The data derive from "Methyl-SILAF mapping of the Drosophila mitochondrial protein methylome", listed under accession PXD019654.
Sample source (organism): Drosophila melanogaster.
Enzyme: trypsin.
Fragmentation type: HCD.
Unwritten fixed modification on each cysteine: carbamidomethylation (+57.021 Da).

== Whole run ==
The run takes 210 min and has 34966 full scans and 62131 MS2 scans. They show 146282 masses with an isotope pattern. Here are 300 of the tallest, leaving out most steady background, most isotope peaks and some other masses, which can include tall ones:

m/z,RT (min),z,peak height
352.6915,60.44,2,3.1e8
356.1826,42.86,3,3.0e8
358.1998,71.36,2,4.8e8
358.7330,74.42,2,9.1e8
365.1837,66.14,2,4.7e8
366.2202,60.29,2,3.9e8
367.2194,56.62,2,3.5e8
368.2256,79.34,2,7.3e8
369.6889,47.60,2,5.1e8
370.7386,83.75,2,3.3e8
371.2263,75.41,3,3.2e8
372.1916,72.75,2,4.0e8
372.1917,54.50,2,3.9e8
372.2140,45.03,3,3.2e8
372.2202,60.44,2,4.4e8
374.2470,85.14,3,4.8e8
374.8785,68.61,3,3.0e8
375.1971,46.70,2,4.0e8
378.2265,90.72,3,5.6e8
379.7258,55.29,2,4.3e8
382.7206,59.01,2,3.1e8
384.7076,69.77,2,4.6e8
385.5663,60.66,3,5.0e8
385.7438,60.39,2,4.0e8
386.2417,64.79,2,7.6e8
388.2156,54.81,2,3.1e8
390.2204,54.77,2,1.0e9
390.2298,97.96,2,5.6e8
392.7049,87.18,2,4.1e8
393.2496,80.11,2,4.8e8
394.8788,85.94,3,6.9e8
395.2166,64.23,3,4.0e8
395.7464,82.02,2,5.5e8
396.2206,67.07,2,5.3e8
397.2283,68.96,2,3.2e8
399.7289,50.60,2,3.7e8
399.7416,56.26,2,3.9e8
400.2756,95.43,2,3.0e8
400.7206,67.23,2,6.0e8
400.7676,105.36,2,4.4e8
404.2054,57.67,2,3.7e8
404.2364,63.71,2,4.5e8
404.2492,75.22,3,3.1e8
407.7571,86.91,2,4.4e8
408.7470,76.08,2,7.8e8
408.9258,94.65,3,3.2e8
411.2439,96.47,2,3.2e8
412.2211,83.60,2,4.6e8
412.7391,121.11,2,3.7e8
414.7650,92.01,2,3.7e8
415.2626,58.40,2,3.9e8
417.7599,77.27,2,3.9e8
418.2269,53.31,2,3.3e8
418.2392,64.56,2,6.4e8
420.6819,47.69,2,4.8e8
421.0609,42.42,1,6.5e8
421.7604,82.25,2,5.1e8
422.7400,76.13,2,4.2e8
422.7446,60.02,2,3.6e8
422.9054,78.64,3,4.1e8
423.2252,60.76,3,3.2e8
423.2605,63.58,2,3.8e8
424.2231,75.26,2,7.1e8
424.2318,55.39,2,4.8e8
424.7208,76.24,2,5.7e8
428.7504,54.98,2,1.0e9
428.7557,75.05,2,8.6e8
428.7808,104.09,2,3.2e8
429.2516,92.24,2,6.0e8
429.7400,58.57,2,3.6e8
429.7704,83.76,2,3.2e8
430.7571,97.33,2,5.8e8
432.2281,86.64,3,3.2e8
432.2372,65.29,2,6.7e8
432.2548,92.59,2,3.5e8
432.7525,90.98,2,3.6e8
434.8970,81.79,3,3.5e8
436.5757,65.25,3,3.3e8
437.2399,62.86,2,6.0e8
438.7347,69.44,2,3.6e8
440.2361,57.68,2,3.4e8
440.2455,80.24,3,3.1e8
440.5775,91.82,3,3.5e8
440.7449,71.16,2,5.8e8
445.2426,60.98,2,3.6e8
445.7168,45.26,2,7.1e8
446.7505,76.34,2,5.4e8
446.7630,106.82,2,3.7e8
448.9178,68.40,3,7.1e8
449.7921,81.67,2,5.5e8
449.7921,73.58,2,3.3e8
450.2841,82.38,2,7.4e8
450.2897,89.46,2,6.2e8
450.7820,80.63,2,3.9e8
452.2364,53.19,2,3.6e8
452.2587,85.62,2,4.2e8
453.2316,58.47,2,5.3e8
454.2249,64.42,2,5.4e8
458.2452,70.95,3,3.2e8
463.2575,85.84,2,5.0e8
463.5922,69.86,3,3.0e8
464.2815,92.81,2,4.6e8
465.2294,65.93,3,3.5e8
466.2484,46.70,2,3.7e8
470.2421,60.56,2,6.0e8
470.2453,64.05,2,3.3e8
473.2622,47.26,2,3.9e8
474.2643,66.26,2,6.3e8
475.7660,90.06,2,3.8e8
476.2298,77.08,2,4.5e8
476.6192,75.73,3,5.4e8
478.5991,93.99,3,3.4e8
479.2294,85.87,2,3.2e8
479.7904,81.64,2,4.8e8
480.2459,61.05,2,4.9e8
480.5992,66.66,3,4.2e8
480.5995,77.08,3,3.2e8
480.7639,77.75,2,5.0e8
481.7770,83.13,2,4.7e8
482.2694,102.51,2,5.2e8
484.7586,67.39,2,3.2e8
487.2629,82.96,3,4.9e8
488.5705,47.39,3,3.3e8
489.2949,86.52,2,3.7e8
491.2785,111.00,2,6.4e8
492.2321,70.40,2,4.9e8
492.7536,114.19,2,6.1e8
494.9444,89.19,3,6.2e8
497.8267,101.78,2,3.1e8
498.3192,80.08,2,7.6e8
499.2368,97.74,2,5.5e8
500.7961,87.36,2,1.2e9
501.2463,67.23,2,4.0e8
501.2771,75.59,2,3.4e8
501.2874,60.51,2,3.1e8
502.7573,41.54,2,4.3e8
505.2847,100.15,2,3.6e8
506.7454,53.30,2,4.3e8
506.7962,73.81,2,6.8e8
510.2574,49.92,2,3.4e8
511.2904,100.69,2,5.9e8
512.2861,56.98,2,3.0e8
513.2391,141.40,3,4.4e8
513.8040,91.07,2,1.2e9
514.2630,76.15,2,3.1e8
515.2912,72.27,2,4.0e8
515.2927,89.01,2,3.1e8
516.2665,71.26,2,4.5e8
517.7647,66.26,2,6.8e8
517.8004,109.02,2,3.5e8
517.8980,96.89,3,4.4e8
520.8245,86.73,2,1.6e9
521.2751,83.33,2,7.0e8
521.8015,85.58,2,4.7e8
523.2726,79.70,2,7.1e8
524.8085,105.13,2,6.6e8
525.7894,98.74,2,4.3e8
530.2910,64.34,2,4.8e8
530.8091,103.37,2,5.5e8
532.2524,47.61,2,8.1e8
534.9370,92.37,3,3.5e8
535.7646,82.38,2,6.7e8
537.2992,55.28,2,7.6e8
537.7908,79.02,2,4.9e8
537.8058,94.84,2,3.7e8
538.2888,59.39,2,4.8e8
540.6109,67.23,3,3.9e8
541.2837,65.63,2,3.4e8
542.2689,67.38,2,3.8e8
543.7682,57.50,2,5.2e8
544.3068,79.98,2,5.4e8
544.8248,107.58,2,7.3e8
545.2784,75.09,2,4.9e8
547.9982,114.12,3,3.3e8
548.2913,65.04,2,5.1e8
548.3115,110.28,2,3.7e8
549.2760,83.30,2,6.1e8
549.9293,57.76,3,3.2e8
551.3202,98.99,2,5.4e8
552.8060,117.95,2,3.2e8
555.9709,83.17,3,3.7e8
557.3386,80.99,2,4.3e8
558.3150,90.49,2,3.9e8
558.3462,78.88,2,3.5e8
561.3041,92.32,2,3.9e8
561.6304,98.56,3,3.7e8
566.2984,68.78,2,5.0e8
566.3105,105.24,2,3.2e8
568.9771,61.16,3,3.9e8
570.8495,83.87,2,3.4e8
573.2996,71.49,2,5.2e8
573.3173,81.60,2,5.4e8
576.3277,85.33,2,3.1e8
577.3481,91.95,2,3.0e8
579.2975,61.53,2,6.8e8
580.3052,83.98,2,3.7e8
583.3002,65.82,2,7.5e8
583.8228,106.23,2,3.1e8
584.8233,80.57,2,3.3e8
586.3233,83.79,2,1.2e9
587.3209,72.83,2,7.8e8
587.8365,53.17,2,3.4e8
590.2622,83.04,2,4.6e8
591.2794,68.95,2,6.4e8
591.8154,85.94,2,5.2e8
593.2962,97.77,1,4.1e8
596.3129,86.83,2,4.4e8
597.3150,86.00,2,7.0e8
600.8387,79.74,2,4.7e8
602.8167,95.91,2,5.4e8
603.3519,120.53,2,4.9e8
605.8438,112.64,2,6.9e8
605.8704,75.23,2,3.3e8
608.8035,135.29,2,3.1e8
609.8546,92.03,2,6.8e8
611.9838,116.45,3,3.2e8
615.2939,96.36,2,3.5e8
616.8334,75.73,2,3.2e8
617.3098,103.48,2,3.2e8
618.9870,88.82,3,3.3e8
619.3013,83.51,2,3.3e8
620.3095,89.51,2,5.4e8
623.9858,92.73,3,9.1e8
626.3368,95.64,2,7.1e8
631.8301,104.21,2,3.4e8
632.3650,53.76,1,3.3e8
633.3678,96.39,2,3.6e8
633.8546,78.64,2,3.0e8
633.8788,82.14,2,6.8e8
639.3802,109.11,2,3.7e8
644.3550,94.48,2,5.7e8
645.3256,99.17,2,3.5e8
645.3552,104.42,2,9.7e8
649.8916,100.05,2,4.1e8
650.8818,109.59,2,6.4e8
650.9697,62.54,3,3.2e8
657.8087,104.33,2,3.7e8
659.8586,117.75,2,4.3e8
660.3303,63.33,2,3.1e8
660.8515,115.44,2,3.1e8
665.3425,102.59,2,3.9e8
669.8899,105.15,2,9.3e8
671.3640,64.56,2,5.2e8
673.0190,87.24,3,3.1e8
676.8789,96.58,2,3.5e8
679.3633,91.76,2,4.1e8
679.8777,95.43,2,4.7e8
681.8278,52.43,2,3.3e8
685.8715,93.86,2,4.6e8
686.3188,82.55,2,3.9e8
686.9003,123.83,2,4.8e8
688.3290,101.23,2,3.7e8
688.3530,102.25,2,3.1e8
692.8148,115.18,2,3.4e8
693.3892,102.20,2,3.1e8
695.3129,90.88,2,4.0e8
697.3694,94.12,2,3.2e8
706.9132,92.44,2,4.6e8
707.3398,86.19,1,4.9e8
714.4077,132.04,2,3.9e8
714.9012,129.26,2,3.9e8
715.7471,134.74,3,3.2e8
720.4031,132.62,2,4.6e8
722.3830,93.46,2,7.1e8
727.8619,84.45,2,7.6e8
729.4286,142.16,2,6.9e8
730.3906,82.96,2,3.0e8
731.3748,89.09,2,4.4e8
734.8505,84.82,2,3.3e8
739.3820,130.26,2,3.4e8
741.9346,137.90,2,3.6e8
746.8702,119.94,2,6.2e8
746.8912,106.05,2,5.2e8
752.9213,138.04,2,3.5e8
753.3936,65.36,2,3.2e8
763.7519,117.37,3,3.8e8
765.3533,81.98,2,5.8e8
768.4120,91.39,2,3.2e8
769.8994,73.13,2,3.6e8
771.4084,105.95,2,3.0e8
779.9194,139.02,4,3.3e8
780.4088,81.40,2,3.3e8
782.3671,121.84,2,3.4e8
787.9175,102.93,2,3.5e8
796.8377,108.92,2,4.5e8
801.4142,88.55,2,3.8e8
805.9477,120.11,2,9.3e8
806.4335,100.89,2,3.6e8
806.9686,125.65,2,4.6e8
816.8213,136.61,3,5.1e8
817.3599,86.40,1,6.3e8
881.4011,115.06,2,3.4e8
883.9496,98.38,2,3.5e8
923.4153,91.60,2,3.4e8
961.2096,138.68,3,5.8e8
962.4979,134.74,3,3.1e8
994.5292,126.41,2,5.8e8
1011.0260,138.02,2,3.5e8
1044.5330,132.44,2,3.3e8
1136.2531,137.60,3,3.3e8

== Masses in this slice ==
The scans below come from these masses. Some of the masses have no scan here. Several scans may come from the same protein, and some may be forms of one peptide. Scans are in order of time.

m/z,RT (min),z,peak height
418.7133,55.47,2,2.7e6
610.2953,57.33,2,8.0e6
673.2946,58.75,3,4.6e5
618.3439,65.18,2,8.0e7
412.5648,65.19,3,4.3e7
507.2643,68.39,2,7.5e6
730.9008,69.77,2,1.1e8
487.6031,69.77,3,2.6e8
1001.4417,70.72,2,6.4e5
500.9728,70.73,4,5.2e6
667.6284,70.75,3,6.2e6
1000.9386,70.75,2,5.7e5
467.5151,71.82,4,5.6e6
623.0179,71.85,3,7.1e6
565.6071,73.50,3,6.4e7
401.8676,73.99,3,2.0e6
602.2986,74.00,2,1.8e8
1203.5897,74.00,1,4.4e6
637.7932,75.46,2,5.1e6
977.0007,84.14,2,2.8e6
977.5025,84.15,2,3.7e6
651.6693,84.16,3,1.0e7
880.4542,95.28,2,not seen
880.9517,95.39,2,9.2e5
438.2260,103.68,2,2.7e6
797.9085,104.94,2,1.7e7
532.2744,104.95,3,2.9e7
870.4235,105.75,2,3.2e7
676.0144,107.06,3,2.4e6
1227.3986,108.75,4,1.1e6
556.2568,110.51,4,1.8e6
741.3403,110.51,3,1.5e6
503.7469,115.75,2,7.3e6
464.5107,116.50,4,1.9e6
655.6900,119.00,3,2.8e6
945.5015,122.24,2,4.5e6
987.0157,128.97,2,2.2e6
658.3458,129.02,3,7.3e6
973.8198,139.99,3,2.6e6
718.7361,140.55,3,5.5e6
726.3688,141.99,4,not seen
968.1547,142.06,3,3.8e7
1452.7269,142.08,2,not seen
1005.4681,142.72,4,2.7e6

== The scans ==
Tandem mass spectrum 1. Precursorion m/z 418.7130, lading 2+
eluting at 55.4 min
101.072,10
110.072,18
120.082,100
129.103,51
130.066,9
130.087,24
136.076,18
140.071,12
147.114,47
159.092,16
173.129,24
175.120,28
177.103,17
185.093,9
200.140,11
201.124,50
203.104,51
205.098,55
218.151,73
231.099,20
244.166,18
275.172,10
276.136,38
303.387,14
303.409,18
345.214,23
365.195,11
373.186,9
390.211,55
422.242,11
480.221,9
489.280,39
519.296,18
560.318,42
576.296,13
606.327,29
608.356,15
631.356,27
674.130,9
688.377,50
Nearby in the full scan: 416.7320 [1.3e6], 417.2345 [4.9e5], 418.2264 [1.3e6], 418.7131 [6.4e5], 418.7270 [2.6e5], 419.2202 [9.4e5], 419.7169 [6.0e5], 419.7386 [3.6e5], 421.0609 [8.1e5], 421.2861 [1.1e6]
Hits: {"TESPFQK": "very strong"}
What each peak is:
- 147.114: y1
- 275.172: y2
- 422.242: y3
- 519.296: y4
- 606.327: y5
- 231.099: b2
- 129.103: y1-18
- 130.087: y1-17
- 203.104: a2
- 373.186: internal PFQ
- 101.072: Imm-Q
- 120.082: Imm-F
Another precursor seems to contribute: FGAAVGASR, 2+, precursor 418.23. Ions: y1 175.120, b2 205.098, b3 276.136, y4 390.211, y5 489.280, y6 560.318, y7 631.356, y8 688.377

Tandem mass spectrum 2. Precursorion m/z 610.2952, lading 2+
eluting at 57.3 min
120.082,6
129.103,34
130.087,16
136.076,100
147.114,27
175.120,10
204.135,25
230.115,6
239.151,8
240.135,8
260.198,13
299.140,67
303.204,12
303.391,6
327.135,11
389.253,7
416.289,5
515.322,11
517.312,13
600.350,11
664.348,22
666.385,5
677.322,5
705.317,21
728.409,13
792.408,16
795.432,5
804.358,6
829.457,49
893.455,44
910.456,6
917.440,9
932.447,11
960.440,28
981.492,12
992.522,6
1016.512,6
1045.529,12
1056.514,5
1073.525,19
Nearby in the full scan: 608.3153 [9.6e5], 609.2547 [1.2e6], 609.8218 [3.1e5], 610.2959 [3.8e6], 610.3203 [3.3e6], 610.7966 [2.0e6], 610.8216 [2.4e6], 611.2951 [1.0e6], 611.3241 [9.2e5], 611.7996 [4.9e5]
Hits: {"YYTQM[+15.9949]QTIR": "very strong"}
What each peak is:
- 175.120: y1
- 389.253: y3
- 517.312: y4
- 664.348: y5
- 792.408: y6
- 893.455: y7
- 1056.514: y8
- 327.135: b2
- 600.350: y5-64
- 728.409: y6-64
- 829.457: y7-64
- 992.522: y8-64
- 299.140: a2
- 230.115: internal TQ
- 136.076: Imm-Y
Another precursor seems to contribute: YRCPQPSALK, 2+, precursor 610.32. Ions: y1 147.114, y2 260.198, y5 515.322, b5 705.317, b8 960.440, b9 1073.525

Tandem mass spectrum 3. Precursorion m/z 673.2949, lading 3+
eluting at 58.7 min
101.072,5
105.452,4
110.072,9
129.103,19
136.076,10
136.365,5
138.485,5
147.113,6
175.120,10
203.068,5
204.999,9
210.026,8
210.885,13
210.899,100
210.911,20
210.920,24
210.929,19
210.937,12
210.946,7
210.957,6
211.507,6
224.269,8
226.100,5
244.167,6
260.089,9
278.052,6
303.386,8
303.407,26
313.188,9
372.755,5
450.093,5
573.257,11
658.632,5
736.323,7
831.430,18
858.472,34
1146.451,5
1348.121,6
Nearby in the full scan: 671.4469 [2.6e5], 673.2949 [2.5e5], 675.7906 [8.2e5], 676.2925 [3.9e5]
Hits: {"SDGAFKTPENM[+15.9949]SYHCTR as its M+1 isotope": "strong"}
What each peak is:
- 175.120: y1
- 573.257: y4
- 736.323: y5
- 203.068: b2
- 260.089: b3
- 110.072: Imm-H
- 136.076: Imm-Y

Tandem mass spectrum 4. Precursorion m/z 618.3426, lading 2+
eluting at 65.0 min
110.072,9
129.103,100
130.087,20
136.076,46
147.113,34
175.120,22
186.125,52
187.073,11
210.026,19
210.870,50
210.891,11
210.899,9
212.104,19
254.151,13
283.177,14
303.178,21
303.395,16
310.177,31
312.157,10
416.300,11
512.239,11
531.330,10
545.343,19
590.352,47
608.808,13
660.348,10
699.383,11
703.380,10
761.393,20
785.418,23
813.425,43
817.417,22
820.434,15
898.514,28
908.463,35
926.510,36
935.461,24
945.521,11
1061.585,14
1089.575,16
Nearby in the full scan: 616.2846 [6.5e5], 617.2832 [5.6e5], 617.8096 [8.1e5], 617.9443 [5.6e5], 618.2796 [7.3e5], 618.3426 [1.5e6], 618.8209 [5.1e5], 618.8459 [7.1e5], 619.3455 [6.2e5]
Hits: {"RLETAAGNLYK": "strong"}
What each peak is:
- 147.113: y1
- 310.177: y2
- 699.383: b7
- 813.425: b8
- 926.510: b9
- 1089.575: b10
- 129.103: y1-18
- 130.087: y1-17
- 898.514: a9
- 1061.585: a10
- 136.076: Imm-Y

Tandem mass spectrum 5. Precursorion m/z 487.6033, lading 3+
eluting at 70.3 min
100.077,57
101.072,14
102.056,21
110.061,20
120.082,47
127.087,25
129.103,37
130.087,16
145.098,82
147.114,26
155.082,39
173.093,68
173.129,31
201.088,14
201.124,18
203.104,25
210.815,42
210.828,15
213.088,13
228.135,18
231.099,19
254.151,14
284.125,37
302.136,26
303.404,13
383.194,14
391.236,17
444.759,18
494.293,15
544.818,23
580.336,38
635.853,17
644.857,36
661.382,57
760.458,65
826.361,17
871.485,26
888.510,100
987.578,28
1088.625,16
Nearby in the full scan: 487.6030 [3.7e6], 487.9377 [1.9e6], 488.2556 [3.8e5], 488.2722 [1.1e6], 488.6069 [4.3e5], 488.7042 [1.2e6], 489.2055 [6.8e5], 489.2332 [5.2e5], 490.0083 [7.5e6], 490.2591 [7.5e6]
Hits: {"ATEATVQVNRPFK": "very strong"}
What each peak is:
- 147.114: y1
- 391.236: y3
- 661.382: y5
- 888.510: y7
- 444.759: y7^2
- 987.578: y8
- 494.293: y8^2
- 1088.625: y9
- 544.818: y9^2
- 580.336: y10^2
- 644.857: y11^2
- 173.093: b2
- 302.136: b3
- 129.103: y1-18
- 130.087: y1-17
- 871.485: y7-17
- 635.853: y11-18^2
- 155.082: b2-18
- 284.125: b3-18
- 145.098: a2
- 173.129: internal TV-28
- 201.088: internal EA
- 201.124: internal TV
- 203.104: internal TE-28
- 213.088: internal TE-18
- 228.135: internal VQ
- 231.099: internal TE
- 101.072: Imm-Q
- 102.056: Imm-E
- 120.082: Imm-F

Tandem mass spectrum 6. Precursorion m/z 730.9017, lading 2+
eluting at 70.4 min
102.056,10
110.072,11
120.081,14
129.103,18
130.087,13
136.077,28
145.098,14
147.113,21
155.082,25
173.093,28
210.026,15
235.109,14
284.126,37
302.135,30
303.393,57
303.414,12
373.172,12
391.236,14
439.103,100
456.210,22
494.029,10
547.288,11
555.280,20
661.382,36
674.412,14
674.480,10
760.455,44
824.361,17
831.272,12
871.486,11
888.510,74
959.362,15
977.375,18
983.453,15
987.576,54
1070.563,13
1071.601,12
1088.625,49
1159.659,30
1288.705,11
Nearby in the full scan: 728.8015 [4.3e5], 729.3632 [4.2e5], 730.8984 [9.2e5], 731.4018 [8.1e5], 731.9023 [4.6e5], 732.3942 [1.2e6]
The same neutral mass as scan 5, in a different charge state and at about the same time. The peaks in common include that scan's b2, b3, y1, y3, y5, y7, y8 and y9.
Hits: {"ATEATVQVNRPFK": "very strong"}
What each peak is:
- 147.113: y1
- 391.236: y3
- 661.382: y5
- 760.455: y6
- 888.510: y7
- 987.576: y8
- 1088.625: y9
- 1159.659: y10
- 1288.705: y11
- 173.093: b2
- 302.135: b3
- 373.172: b4
- 1070.563: b10
- 129.103: y1-18
- 130.087: y1-17
- 871.486: y7-17
- 1071.601: y9-17
- 155.082: b2-18
- 284.126: b3-18
- 456.210: b5-18
- 555.280: b6-18
- 145.098: a2
- 102.056: Imm-E
- 120.081: Imm-F

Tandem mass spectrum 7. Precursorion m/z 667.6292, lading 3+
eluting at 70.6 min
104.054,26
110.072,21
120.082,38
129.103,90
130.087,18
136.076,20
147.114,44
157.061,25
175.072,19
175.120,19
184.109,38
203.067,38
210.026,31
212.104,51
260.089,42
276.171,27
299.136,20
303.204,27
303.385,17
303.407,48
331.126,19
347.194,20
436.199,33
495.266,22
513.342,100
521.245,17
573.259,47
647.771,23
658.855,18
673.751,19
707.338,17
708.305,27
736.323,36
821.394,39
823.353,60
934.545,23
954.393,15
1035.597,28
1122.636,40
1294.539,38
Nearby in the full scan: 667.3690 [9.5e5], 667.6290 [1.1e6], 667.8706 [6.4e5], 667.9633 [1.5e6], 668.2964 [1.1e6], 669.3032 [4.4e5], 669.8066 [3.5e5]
Hits: {"SDGAFKTPENMSYHCTR": "very strong"}
What each peak is:
- 175.120: y1
- 276.171: y2
- 436.199: y3
- 573.259: y4
- 736.323: y5
- 823.353: y6
- 954.393: y7
- 1294.539: y10
- 647.771: y10^2
- 203.067: b2
- 260.089: b3
- 331.126: b4
- 707.338: b7
- 175.072: a2
- 104.054: Imm-M
- 110.072: Imm-H
- 120.082: Imm-F
- 136.076: Imm-Y

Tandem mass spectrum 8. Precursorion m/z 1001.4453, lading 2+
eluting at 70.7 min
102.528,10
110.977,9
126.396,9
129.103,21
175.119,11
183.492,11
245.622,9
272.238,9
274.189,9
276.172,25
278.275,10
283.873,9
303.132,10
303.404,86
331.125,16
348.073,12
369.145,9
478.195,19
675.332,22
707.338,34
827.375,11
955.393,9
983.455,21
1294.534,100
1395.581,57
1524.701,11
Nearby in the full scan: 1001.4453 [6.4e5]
Hits: {"SDGAFKTPENMSYHCTR as its M+1 isotope": "strong"}
What each peak is:
- 175.119: y1
- 1294.534: y10
- 1395.581: y11
- 331.125: b4
- 478.195: b5
- 707.338: b7
- 303.132: a4
- 276.172: internal FK

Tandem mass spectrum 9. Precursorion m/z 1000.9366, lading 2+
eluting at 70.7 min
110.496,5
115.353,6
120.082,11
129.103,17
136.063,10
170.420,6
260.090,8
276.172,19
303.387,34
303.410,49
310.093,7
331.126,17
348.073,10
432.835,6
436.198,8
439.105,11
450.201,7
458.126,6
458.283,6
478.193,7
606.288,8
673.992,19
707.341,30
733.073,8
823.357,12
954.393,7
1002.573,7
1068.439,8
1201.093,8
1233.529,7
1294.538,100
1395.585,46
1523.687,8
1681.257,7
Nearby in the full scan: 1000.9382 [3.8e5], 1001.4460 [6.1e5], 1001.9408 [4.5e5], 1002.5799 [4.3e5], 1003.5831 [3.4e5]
The same neutral mass as scan 7, at another charge and at about the same time. Shared peaks include that scan's b3, b4, b7, y3, y6, y7 and y10.
Hits: {"SDGAFKTPENMSYHCTR": "very strong"}
What each peak is:
- 436.198: y3
- 823.357: y6
- 954.393: y7
- 1068.439: y8
- 1294.538: y10
- 1395.585: y11
- 1523.687: y12
- 260.090: b3
- 331.126: b4
- 478.193: b5
- 606.288: b6
- 707.341: b7
- 450.201: a5
- 276.172: internal FK
- 120.082: Imm-F

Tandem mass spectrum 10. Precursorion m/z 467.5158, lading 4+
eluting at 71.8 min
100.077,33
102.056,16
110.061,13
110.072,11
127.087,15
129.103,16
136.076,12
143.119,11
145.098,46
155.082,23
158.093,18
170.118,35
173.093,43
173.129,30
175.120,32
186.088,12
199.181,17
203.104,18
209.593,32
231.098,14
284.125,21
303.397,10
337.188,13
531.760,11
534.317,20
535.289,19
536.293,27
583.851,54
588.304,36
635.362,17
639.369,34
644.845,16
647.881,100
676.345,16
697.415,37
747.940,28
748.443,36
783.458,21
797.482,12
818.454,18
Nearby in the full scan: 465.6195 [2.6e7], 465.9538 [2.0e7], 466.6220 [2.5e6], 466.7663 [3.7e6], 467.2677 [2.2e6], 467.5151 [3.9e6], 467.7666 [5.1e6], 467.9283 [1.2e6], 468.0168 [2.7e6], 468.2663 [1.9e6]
Relative to scan 5, this peptide measures about 406.25 Da heavier. Recurring here: scan 5's b2. Shifted by that mass, divided by the ion's charge: scan 5's y3 to 797.482 (y6 here), y7^2 to 647.881 (y10^2 here), y8^2 to 697.415 (y11^2 here), y9^2 to 747.940 (y12^2 here), y10^2 to 783.458 (y13^2 here).
Hits: {"ATEATVQVNRPFKLHR": "very strong"}
What each peak is:
- 175.120: y1
- 797.482: y6
- 534.317: y8^2
- 583.851: y9^2
- 647.881: y10^2
- 697.415: y11^2
- 747.940: y12^2
- 783.458: y13^2
- 173.093: b2
- 158.093: y1-17
- 639.369: y10-17^2
- 155.082: b2-18
- 284.125: b3-18
- 145.098: a2
- 203.104: internal TE-28
- 231.098: internal TE
- 102.056: Imm-E
- 110.072: Imm-H
- 748.443: y12^2+i

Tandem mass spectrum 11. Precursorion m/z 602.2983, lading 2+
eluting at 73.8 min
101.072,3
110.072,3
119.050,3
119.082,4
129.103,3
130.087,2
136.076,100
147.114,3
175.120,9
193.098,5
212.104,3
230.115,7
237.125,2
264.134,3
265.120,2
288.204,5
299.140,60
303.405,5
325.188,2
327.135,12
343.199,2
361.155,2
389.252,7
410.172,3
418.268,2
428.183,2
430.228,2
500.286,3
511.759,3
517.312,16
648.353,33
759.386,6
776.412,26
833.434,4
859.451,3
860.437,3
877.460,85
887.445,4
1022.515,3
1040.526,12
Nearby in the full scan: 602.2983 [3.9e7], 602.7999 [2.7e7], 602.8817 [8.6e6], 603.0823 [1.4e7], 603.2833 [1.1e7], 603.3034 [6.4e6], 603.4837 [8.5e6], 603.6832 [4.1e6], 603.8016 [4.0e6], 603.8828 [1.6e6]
Relative to scan 2, the neutral mass is about 15.99 Da lighter. The peaks in common include scan 2's b2, y1, y3 and y4. Shifted by that mass: that scan's y5 to 648.353, y6 to 776.412, y7 to 877.460, y8 to 1040.526.
Hits: {"YYTQMQTIR": "very strong"}
What each peak is:
- 175.120: y1
- 288.204: y2
- 389.252: y3
- 517.312: y4
- 648.353: y5
- 776.412: y6
- 877.460: y7
- 1040.526: y8
- 327.135: b2
- 428.183: b3
- 500.286: y4-17
- 759.386: y6-17
- 859.451: y7-18
- 860.437: y7-17
- 430.228: y7-18^2
- 1022.515: y8-18
- 511.759: y8-18^2
- 410.172: b3-18
- 299.140: a2
- 212.104: internal TQ-18
- 230.115: internal TQ
- 237.125: internal YT-28
- 265.120: internal YT
- 325.188: internal QTI-18
- 343.199: internal QTI
- 361.155: internal TQM
- 101.072: Imm-Q
- 136.076: Imm-Y

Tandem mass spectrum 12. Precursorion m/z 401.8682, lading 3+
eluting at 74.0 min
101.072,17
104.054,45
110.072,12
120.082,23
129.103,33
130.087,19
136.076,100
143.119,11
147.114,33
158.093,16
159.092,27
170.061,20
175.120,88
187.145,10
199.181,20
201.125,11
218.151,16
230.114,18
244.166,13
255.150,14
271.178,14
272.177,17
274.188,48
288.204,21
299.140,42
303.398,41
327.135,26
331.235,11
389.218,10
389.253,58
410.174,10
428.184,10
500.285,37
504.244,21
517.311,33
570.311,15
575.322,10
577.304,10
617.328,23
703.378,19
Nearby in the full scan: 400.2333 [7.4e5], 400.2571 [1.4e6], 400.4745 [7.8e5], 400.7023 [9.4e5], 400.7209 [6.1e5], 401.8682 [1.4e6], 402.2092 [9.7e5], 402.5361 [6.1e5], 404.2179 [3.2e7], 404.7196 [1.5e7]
Same neutral mass as scan 11, at another charge and at about the same time. Recurring here: that scan's b2, b3, y1, y2, y3 and y4.
Hits: {"YYTQMQTIR": "very strong"}
What each peak is:
- 175.120: y1
- 288.204: y2
- 389.253: y3
- 517.311: y4
- 327.135: b2
- 428.184: b3
- 158.093: y1-17
- 271.178: y2-17
- 500.285: y4-17
- 410.174: b3-18
- 299.140: a2
- 230.114: internal TQ
- 101.072: Imm-Q
- 104.054: Imm-M
- 136.076: Imm-Y

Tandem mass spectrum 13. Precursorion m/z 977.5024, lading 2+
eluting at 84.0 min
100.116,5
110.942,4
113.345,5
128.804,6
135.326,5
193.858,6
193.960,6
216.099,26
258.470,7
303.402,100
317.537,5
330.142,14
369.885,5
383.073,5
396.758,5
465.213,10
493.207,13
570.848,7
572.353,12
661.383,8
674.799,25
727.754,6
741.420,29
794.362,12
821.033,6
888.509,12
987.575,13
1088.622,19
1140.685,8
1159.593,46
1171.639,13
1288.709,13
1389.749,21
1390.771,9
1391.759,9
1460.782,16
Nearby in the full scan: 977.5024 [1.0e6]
Hits: {"TNNYATEATVQVNRPFK as its M+1 isotope": "very strong"}
What each peak is:
- 661.383: y5
- 888.509: y7
- 987.575: y8
- 1088.622: y9
- 1288.709: y11
- 1389.749: y12
- 1460.782: y13
- 216.099: b2
- 330.142: b3
- 493.207: b4
- 465.213: a4

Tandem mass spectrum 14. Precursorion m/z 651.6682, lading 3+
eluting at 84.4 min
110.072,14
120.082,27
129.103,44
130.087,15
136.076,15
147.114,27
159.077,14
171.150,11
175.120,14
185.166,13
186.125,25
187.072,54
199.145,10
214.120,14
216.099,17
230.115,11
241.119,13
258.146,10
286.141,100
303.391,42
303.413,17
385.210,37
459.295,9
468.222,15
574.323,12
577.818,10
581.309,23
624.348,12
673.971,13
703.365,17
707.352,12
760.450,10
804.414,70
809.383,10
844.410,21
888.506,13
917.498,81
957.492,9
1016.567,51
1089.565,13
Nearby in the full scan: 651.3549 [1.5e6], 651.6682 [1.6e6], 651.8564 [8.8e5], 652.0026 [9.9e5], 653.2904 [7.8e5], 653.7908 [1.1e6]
Compared with scan 6, this peptide measures about 492.19 Da heavier. Shared peaks include scan 6's y1, y6 and y7.
Hits: {"TNNYATEATVQVNRPFK": "strong"}
What each peak is:
- 147.114: y1
- 760.450: y6
- 888.506: y7
- 216.099: b2
- 129.103: y1-18
- 130.087: y1-17
- 120.082: Imm-F
- 136.076: Imm-Y
Another precursor seems to contribute: DAVVITEDQALK, 2+, precursor 651.36. Ions: b2 187.072, b3 286.141, b4 385.210, y4 459.295, y5 574.323, y6 703.365, y7 804.414, y8 917.498, y9 1016.567

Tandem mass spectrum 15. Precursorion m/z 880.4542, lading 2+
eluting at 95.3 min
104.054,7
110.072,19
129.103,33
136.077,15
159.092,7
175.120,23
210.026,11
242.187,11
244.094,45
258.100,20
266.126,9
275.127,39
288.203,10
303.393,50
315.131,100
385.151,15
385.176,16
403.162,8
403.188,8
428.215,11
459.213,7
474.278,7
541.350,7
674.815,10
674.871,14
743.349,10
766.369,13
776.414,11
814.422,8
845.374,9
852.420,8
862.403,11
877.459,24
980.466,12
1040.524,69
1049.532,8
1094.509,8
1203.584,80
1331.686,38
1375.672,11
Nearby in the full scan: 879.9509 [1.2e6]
Hits: {"DQALKYYTQMQTIR as its M+1 isotope": "very strong"}
What each peak is:
- 175.120: y1
- 288.203: y2
- 776.414: y6
- 877.459: y7
- 1040.524: y8
- 1203.584: y9
- 1331.686: y10
- 244.094: b2
- 315.131: b3
- 428.215: b4
- 1094.509: b9-17
- 242.187: internal LK
- 104.054: Imm-M
- 136.077: Imm-Y

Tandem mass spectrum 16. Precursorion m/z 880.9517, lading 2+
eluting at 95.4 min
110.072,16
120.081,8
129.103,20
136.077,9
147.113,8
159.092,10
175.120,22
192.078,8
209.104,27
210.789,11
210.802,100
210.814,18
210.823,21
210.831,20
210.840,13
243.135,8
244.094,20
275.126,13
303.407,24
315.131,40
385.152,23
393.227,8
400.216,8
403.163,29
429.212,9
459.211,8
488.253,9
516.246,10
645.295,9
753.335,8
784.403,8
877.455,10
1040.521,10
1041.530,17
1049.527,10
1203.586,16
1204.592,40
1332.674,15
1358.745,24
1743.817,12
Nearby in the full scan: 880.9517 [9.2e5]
Hits: {"DQALKYYTQMQTIR as its M+2 isotope": "strong"}
What each peak is:
- 175.120: y1
- 877.455: y7
- 1040.521: y8
- 1203.586: y9
- 244.094: b2
- 315.131: b3
- 136.077: Imm-Y
- 1041.530: y8+i
- 1204.592: y9+i

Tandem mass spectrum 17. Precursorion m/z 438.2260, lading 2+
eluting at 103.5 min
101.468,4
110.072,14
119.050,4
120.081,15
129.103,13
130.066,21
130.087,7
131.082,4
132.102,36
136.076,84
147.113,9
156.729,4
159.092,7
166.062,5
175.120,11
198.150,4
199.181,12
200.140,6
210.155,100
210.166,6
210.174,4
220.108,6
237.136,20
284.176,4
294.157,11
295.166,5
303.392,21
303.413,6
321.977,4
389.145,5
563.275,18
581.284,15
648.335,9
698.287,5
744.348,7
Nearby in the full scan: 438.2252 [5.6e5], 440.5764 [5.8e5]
Hits: {"VHGWTYL": "strong"}
What each peak is:
- 132.102: y1
- 295.166: y2
- 237.136: b2
- 294.157: b3
- 581.284: b5
- 744.348: b6
- 563.275: b5-18
- 110.072: Imm-H
- 136.076: Imm-Y
- 159.092: Imm-W

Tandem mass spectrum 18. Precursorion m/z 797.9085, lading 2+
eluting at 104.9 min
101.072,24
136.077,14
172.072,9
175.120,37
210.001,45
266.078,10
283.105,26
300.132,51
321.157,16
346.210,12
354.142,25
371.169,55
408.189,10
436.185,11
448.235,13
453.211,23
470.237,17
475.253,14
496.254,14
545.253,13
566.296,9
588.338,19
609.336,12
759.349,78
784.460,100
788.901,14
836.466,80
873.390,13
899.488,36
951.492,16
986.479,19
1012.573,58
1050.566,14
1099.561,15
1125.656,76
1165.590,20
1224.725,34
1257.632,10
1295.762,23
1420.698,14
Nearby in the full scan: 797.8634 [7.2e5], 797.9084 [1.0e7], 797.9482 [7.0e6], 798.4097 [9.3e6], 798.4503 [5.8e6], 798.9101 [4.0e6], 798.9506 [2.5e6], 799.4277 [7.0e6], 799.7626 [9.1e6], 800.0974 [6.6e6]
Hits: {"AAMRDVDNIISAYR": "very strong"}
What each peak is:
- 175.120: y1
- 496.254: y4
- 609.336: y5
- 836.466: y7
- 951.492: y8
- 1050.566: y9
- 1165.590: y10
- 545.253: b5
- 759.349: b7
- 873.390: b8
- 986.479: b9
- 1099.561: b10
- 1257.632: b12
- 1420.698: b13
- 321.157: y2-17
- 371.169: b7-18^2
- 788.901: precursor-18^2
- 136.077: Imm-Y

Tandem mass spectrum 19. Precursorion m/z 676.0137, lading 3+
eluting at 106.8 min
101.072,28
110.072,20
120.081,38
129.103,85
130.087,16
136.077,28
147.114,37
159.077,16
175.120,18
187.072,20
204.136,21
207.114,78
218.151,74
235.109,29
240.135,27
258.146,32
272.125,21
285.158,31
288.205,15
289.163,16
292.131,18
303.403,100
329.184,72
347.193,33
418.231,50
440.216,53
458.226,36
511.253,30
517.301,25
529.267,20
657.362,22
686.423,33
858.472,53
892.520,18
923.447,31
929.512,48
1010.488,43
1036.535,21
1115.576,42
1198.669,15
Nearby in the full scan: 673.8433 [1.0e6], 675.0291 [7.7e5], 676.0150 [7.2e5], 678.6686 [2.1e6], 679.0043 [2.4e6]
Hits: {"VGQILVYNEPHFYYQR": "weak"}
What each peak is:
- 175.120: y1
- 1010.488: y7
- 285.158: b3
- 129.103: a2
- 101.072: Imm-Q
- 110.072: Imm-H
- 120.081: Imm-F
- 136.077: Imm-Y

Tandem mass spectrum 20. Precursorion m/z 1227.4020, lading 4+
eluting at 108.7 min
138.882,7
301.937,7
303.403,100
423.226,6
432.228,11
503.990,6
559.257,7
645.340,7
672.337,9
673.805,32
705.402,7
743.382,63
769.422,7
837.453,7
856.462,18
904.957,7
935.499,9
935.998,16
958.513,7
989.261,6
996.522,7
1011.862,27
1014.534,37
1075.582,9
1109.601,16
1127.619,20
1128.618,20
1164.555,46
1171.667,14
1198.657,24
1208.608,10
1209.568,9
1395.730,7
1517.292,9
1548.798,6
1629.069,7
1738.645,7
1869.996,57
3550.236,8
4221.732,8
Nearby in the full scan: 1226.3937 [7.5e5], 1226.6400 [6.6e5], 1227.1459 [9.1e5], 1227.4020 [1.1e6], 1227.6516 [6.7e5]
Hits: none found

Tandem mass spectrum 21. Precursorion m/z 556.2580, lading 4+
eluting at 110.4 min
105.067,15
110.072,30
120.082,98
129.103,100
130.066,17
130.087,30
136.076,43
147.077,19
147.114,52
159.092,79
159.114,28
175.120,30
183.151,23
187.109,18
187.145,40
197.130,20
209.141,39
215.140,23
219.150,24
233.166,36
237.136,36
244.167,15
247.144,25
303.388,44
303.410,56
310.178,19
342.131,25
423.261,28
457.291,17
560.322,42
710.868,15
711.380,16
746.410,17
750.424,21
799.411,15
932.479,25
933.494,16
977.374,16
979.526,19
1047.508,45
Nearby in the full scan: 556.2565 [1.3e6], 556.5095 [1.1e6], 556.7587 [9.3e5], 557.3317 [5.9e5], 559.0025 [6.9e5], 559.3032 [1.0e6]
Hits: {"VSCKDEAGNDVDWWHLYK": "strong"}
What each peak is:
- 147.114: y1
- 310.178: y2
- 423.261: y3
- 560.322: y4
- 746.410: y5
- 932.479: y6
- 1047.508: y7
- 187.109: b2
- 129.103: y1-18
- 130.087: y1-17
- 147.077: y2-17^2
- 159.114: a2
- 110.072: Imm-H
- 136.076: Imm-Y
- 159.092: Imm-W

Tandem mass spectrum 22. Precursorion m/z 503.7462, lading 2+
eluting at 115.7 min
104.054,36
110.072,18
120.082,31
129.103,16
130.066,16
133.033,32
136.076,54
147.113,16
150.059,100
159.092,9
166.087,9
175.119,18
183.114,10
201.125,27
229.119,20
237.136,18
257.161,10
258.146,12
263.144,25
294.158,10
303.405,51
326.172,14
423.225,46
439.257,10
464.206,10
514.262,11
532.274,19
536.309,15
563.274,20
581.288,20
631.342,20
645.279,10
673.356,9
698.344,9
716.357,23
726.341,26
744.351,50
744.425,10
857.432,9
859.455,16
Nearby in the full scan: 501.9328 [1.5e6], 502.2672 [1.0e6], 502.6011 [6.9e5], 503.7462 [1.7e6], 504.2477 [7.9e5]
Against scan 17, this peptide measures about 131.04 Da heavier. Recurring here: scan 17's b2, b3, b5 and b6. Shifted by that mass: scan 17's y1 to 263.144 (y2 here).
Hits: {"VHGWTYLM": "very strong"}
What each peak is:
- 150.059: y1
- 263.144: y2
- 237.136: b2
- 294.158: b3
- 581.288: b5
- 744.351: b6
- 857.432: b7
- 563.274: b5-18
- 726.341: b6-18
- 716.357: a6
- 104.054: Imm-M
- 110.072: Imm-H
- 136.076: Imm-Y
- 159.092: Imm-W

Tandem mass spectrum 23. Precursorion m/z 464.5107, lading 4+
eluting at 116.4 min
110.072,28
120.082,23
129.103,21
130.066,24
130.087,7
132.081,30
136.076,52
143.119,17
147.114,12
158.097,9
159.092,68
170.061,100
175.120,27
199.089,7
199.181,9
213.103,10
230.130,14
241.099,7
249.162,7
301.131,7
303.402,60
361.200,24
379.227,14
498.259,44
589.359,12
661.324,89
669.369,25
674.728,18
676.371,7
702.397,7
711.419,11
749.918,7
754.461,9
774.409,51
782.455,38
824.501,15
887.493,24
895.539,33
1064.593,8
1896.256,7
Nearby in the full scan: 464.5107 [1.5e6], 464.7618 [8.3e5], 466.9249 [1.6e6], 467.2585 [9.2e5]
Hits: {"WAVSRPTGILIYHWR": "very strong"}
What each peak is:
- 175.120: y1
- 361.200: y2
- 498.259: y3
- 661.324: y4
- 774.409: y5
- 887.493: y6
- 749.918: y12^2
- 1064.593: b10-17
- 230.130: a2
- 301.131: internal YH
- 110.072: Imm-H
- 136.076: Imm-Y
- 159.092: Imm-W

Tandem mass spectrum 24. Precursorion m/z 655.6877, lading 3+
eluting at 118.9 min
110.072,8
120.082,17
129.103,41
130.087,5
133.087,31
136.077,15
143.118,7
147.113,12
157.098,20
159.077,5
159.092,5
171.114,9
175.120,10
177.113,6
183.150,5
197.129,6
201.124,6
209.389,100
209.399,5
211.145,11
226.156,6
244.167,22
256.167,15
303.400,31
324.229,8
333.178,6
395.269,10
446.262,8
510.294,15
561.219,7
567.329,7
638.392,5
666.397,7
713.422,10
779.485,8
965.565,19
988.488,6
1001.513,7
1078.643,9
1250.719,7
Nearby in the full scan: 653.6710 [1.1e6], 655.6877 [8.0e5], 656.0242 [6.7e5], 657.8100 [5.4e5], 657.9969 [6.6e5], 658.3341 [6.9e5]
Hits: {"GVVASDGETAIWIVHSVPK": "very strong"}
What each peak is:
- 147.113: y1
- 244.167: y2
- 567.329: y5
- 666.397: y6
- 779.485: y7
- 965.565: y8
- 1078.643: y9
- 1250.719: y11
- 157.098: b2
- 256.167: b3
- 130.087: y1-17
- 226.156: y2-18
- 129.103: a2
- 110.072: Imm-H
- 159.092: Imm-W

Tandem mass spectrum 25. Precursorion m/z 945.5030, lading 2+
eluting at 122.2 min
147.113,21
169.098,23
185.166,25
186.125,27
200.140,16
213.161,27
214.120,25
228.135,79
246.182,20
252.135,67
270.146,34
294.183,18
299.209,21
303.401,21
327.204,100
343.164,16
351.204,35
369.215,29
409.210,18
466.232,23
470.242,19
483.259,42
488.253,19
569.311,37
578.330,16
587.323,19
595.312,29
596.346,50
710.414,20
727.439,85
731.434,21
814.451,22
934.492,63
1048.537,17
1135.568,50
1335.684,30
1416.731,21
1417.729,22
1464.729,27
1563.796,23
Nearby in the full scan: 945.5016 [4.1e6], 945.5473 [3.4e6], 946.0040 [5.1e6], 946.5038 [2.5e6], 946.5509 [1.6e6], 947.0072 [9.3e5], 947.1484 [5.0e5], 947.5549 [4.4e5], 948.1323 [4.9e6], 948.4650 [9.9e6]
Hits: {"VLNVESISNPELSVDFK": "very strong"}
What each peak is:
- 147.113: y1
- 294.183: y2
- 409.210: y3
- 595.312: y5
- 934.492: y8
- 1048.537: y9
- 1135.568: y10
- 1335.684: y12
- 1464.729: y13
- 1563.796: y14
- 213.161: b2
- 327.204: b3
- 185.166: a2
- 299.209: a3
- 343.164: internal NVE

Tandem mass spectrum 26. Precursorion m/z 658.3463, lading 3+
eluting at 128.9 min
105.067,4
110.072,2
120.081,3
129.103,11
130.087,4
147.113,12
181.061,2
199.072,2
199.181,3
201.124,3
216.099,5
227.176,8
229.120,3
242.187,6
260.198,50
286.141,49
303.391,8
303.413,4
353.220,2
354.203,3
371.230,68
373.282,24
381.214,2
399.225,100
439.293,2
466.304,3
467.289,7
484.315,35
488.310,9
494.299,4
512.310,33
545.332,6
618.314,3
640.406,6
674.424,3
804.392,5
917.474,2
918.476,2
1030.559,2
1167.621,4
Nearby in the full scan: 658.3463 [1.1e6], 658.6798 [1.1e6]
Hits: {"SQTTQFIHLIWGPETSK": "strong"}
What each peak is:
- 147.113: y1
- 618.314: y6
- 804.392: y7
- 917.474: y8
- 1030.559: y9
- 1167.621: y10
- 216.099: b2
- 129.103: y1-18
- 130.087: y1-17
- 199.072: b2-17
- 110.072: Imm-H
- 120.081: Imm-F
- 918.476: y8+i

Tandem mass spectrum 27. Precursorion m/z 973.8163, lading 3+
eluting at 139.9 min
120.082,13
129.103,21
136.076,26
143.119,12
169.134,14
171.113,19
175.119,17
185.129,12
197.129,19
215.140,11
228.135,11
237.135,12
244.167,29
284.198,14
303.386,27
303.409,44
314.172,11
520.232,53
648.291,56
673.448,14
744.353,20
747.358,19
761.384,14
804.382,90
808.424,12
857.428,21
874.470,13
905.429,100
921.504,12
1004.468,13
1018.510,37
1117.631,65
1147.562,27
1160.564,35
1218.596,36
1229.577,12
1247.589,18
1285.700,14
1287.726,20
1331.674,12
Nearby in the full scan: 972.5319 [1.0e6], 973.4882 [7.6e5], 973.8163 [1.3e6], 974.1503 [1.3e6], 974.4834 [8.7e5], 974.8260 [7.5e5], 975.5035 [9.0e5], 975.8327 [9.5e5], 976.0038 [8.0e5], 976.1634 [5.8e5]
Hits: {"VHGWTYLM[+15.9949]GVSPSGVLAELTGVQGGCAR as its M+1 isotope": "very strong"}
What each peak is:
- 175.119: y1
- 520.232: y5
- 648.291: y6
- 747.358: y7
- 804.382: y8
- 905.429: y9
- 1018.510: y10
- 1147.562: y11
- 1218.596: y12
- 1331.674: y13
- 237.135: b2
- 744.353: b6
- 857.428: b7
- 1004.468: b8
- 1160.564: b10
- 1247.589: b11
- 1229.577: b11-18
- 185.129: internal LA
- 197.129: internal LT-18
- 215.140: internal LT
- 228.135: internal VQ
- 284.198: internal VLA
- 314.172: internal LAE
- 136.076: Imm-Y

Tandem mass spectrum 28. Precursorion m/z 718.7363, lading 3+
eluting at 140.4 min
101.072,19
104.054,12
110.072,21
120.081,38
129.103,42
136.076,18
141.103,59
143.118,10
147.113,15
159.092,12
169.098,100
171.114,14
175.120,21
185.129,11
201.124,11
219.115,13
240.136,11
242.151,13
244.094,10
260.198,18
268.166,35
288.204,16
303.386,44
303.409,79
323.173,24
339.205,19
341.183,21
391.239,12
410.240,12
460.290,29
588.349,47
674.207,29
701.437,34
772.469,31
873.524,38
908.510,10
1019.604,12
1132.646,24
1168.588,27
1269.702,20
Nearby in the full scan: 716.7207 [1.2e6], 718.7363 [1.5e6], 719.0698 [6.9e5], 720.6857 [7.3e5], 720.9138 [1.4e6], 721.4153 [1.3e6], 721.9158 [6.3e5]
Hits: unidentified

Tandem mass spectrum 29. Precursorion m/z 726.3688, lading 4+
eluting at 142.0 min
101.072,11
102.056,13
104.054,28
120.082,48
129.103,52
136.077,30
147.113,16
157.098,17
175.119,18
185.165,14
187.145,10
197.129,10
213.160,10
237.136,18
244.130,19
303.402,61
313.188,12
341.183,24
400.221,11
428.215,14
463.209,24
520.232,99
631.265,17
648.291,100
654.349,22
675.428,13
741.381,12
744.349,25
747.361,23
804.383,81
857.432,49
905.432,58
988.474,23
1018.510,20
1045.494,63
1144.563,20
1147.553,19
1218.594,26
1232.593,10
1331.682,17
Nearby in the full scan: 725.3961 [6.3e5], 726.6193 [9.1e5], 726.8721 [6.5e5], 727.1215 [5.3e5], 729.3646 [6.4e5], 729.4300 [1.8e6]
Against scan 22, this peptide measures about 1895.97 Da heavier. The peaks in common include scan 22's b2, b6 and b7.
Hits: {"VHGWTYLMGVSPSGVLAELTGVQGGCAR": "very strong"}
What each peak is:
- 175.119: y1
- 463.209: y4
- 520.232: y5
- 648.291: y6
- 747.361: y7
- 804.383: y8
- 905.432: y9
- 1018.510: y10
- 1147.553: y11
- 1218.594: y12
- 1331.682: y13
- 237.136: b2
- 744.349: b6
- 857.432: b7
- 988.474: b8
- 1045.494: b9
- 1144.563: b10
- 631.265: y6-17
- 129.103: internal GV-28
- 157.098: internal GV
- 185.165: internal VL-28
- 213.160: internal VL
- 244.130: internal GVS
- 341.183: internal GVSP
- 101.072: Imm-Q
- 102.056: Imm-E
- 104.054: Imm-M
- 136.077: Imm-Y

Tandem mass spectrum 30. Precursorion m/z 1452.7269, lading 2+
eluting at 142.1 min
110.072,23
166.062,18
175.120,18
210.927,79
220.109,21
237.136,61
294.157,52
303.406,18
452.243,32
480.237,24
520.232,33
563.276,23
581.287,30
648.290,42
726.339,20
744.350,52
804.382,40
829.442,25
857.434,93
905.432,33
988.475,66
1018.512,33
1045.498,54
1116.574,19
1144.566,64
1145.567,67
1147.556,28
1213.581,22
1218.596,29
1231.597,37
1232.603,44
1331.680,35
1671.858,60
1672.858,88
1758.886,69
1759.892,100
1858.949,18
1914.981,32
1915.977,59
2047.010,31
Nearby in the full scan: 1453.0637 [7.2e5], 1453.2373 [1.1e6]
Hits: {"VHGWTYLMGVSPSGVLAELTGVQGGCAR as its M+2 isotope": "very strong"}
What each peak is:
- 175.120: y1
- 520.232: y5
- 648.290: y6
- 804.382: y8
- 905.432: y9
- 1018.512: y10
- 1147.556: y11
- 1218.596: y12
- 1331.680: y13
- 1671.858: y17
- 1758.886: y18
- 1914.981: y20
- 237.136: b2
- 294.157: b3
- 480.237: b4
- 581.287: b5
- 744.350: b6
- 857.434: b7
- 988.475: b8
- 1045.498: b9
- 1144.566: b10
- 1231.597: b11
- 563.276: b5-18
- 726.339: b6-18
- 1213.581: b11-18
- 452.243: a4
- 829.442: a7
- 1116.574: a10
- 110.072: Imm-H
- 1145.567: b10+i
- 1232.603: b11+i
- 1672.858: y17+i
- 1759.892: y18+i
- 1915.977: y20+i

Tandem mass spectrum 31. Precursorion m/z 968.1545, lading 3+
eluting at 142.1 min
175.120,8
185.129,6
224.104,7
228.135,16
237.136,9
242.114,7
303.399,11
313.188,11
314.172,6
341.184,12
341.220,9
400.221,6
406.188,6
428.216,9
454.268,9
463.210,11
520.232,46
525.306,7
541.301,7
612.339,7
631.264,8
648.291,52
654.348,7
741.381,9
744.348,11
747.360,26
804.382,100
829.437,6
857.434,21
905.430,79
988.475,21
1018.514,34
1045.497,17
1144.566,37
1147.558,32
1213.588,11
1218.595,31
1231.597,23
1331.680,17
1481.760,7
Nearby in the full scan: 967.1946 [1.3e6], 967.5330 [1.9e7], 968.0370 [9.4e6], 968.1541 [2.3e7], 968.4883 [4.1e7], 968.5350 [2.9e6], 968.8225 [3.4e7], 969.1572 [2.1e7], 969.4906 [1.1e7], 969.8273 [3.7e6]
Same neutral mass as scan 29, at another charge and at about the same time. The peaks in common include scan 29's y6, y7, y8, y9, y10, y11, y12 and y13.
Hits: {"VHGWTYLMGVSPSGVLAELTGVQGGCAR": "very strong"}
What each peak is:
- 175.120: y1
- 406.188: y3
- 463.210: y4
- 520.232: y5
- 648.291: y6
- 747.360: y7
- 804.382: y8
- 905.430: y9
- 1018.514: y10
- 1147.558: y11
- 1218.595: y12
- 1331.680: y13
- 237.136: b2
- 744.348: b6
- 857.434: b7
- 988.475: b8
- 1045.497: b9
- 1144.566: b10
- 1231.597: b11
- 631.264: y6-17
- 1213.588: b11-18
- 829.437: a7
- 185.129: internal LA
- 224.104: internal PSG-18
- 228.135: internal VQ
- 242.114: internal PSG
- 314.172: internal LAE
- 341.184: internal GVSP
- 341.220: internal GVLA
- 454.268: internal PSGVL
- 525.306: internal PSGVLA

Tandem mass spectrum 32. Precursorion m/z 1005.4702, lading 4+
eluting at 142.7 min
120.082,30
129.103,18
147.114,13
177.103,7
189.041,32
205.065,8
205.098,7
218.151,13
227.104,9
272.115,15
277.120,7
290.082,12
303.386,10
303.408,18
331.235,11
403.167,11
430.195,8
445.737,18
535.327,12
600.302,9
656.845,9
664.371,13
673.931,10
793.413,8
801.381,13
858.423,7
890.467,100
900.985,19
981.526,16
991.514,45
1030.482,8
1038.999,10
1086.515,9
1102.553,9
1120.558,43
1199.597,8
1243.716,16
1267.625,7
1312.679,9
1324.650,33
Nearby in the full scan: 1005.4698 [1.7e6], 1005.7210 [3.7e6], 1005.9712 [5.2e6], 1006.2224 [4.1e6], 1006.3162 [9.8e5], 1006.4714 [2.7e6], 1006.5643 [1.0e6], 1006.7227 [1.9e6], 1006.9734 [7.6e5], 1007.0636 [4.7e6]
Hits: unidentified

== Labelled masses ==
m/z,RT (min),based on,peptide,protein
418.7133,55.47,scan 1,TESPFQK,DNaseII
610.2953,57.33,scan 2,YYTQM[+15.9949]QTIR,Pdha1
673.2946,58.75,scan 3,SDGAFKTPENM[+15.9949]SYHCTR as its M+1 isotope,Lamp1
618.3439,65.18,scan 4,RLETAAGNLYK,Pdha1
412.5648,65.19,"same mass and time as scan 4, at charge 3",RLETAAGNLYK,Pdha1
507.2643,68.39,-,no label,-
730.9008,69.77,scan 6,ATEATVQVNRPFK,Pdha1
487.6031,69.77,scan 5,ATEATVQVNRPFK,Pdha1
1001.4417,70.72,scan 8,SDGAFKTPENMSYHCTR as its M+1 isotope,Lamp1
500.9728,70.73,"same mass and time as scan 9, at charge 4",SDGAFKTPENMSYHCTR,Lamp1
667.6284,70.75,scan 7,SDGAFKTPENMSYHCTR,Lamp1
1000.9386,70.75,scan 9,SDGAFKTPENMSYHCTR,Lamp1
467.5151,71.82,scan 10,ATEATVQVNRPFKLHR,Pdha1
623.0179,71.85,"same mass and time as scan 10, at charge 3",ATEATVQVNRPFKLHR,Pdha1
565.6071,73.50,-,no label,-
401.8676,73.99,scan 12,YYTQMQTIR,Pdha1
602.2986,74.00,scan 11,YYTQMQTIR,Pdha1
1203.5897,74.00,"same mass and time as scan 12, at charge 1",YYTQMQTIR,Pdha1
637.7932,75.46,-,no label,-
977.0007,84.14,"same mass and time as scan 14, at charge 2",TNNYATEATVQVNRPFK,Pdha1
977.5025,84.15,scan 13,TNNYATEATVQVNRPFK as its M+1 isotope,Pdha1
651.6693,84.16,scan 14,TNNYATEATVQVNRPFK,Pdha1
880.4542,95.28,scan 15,DQALKYYTQMQTIR as its M+1 isotope,Pdha1
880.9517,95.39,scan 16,DQALKYYTQMQTIR as its M+2 isotope,Pdha1
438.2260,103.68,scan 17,VHGWTYL,Pdha1
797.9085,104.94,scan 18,AAMRDVDNIISAYR,Pdha1
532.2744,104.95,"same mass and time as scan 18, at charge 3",AAMRDVDNIISAYR,Pdha1
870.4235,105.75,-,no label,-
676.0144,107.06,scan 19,VGQILVYNEPHFYYQR (uncertain),"DNaseII, if the peptide is right"
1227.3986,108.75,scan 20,no label,-
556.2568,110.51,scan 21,VSCKDEAGNDVDWWHLYK,DNaseII
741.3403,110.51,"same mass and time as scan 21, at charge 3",VSCKDEAGNDVDWWHLYK,DNaseII
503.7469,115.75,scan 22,VHGWTYLM,Pdha1
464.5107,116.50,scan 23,WAVSRPTGILIYHWR,DNaseII
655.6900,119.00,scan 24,GVVASDGETAIWIVHSVPK,DNaseII
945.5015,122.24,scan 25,VLNVESISNPELSVDFK,DNaseII
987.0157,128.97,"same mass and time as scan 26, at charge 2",SQTTQFIHLIWGPETSK,Lamp1
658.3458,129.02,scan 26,SQTTQFIHLIWGPETSK,Lamp1
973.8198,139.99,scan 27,VHGWTYLM[+15.9949]GVSPSGVLAELTGVQGGCAR as its M+1 isotope,Pdha1
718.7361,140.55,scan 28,no label,-
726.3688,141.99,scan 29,VHGWTYLMGVSPSGVLAELTGVQGGCAR,Pdha1
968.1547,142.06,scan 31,VHGWTYLMGVSPSGVLAELTGVQGGCAR,Pdha1
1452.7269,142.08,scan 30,VHGWTYLMGVSPSGVLAELTGVQGGCAR as its M+2 isotope,Pdha1
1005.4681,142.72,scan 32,no label,-

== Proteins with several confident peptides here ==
- Scans 1, 21, 23, 24 and 25: 5 peptides of GH10876p (DNaseII, Q7JYM9). These scans cover residues 29-46, 127-145, 217-223, 283-299 and 307-321 of its 372 residues. Scan 19 may belong here too.
- Scans 2, 4, 5, 6, 10, 11, 12, 13, 14, 15, 16, 17, 18, 22, 27, 29, 30 and 31: 10 peptides of Pyruvate dehydrogenase E1 component subunit alpha (Pdha1, Q7KVX1). These scans cover residues 74-93, 107-131 and 154-195 of its 443 residues.
- Scans 3, 7, 8, 9 and 26: 2 peptides of Lysosome-associated membrane glycoprotein 5 (Lamp1, Q8SZP0). These scans cover residues 155-171 and 216-232 of its 318 residues.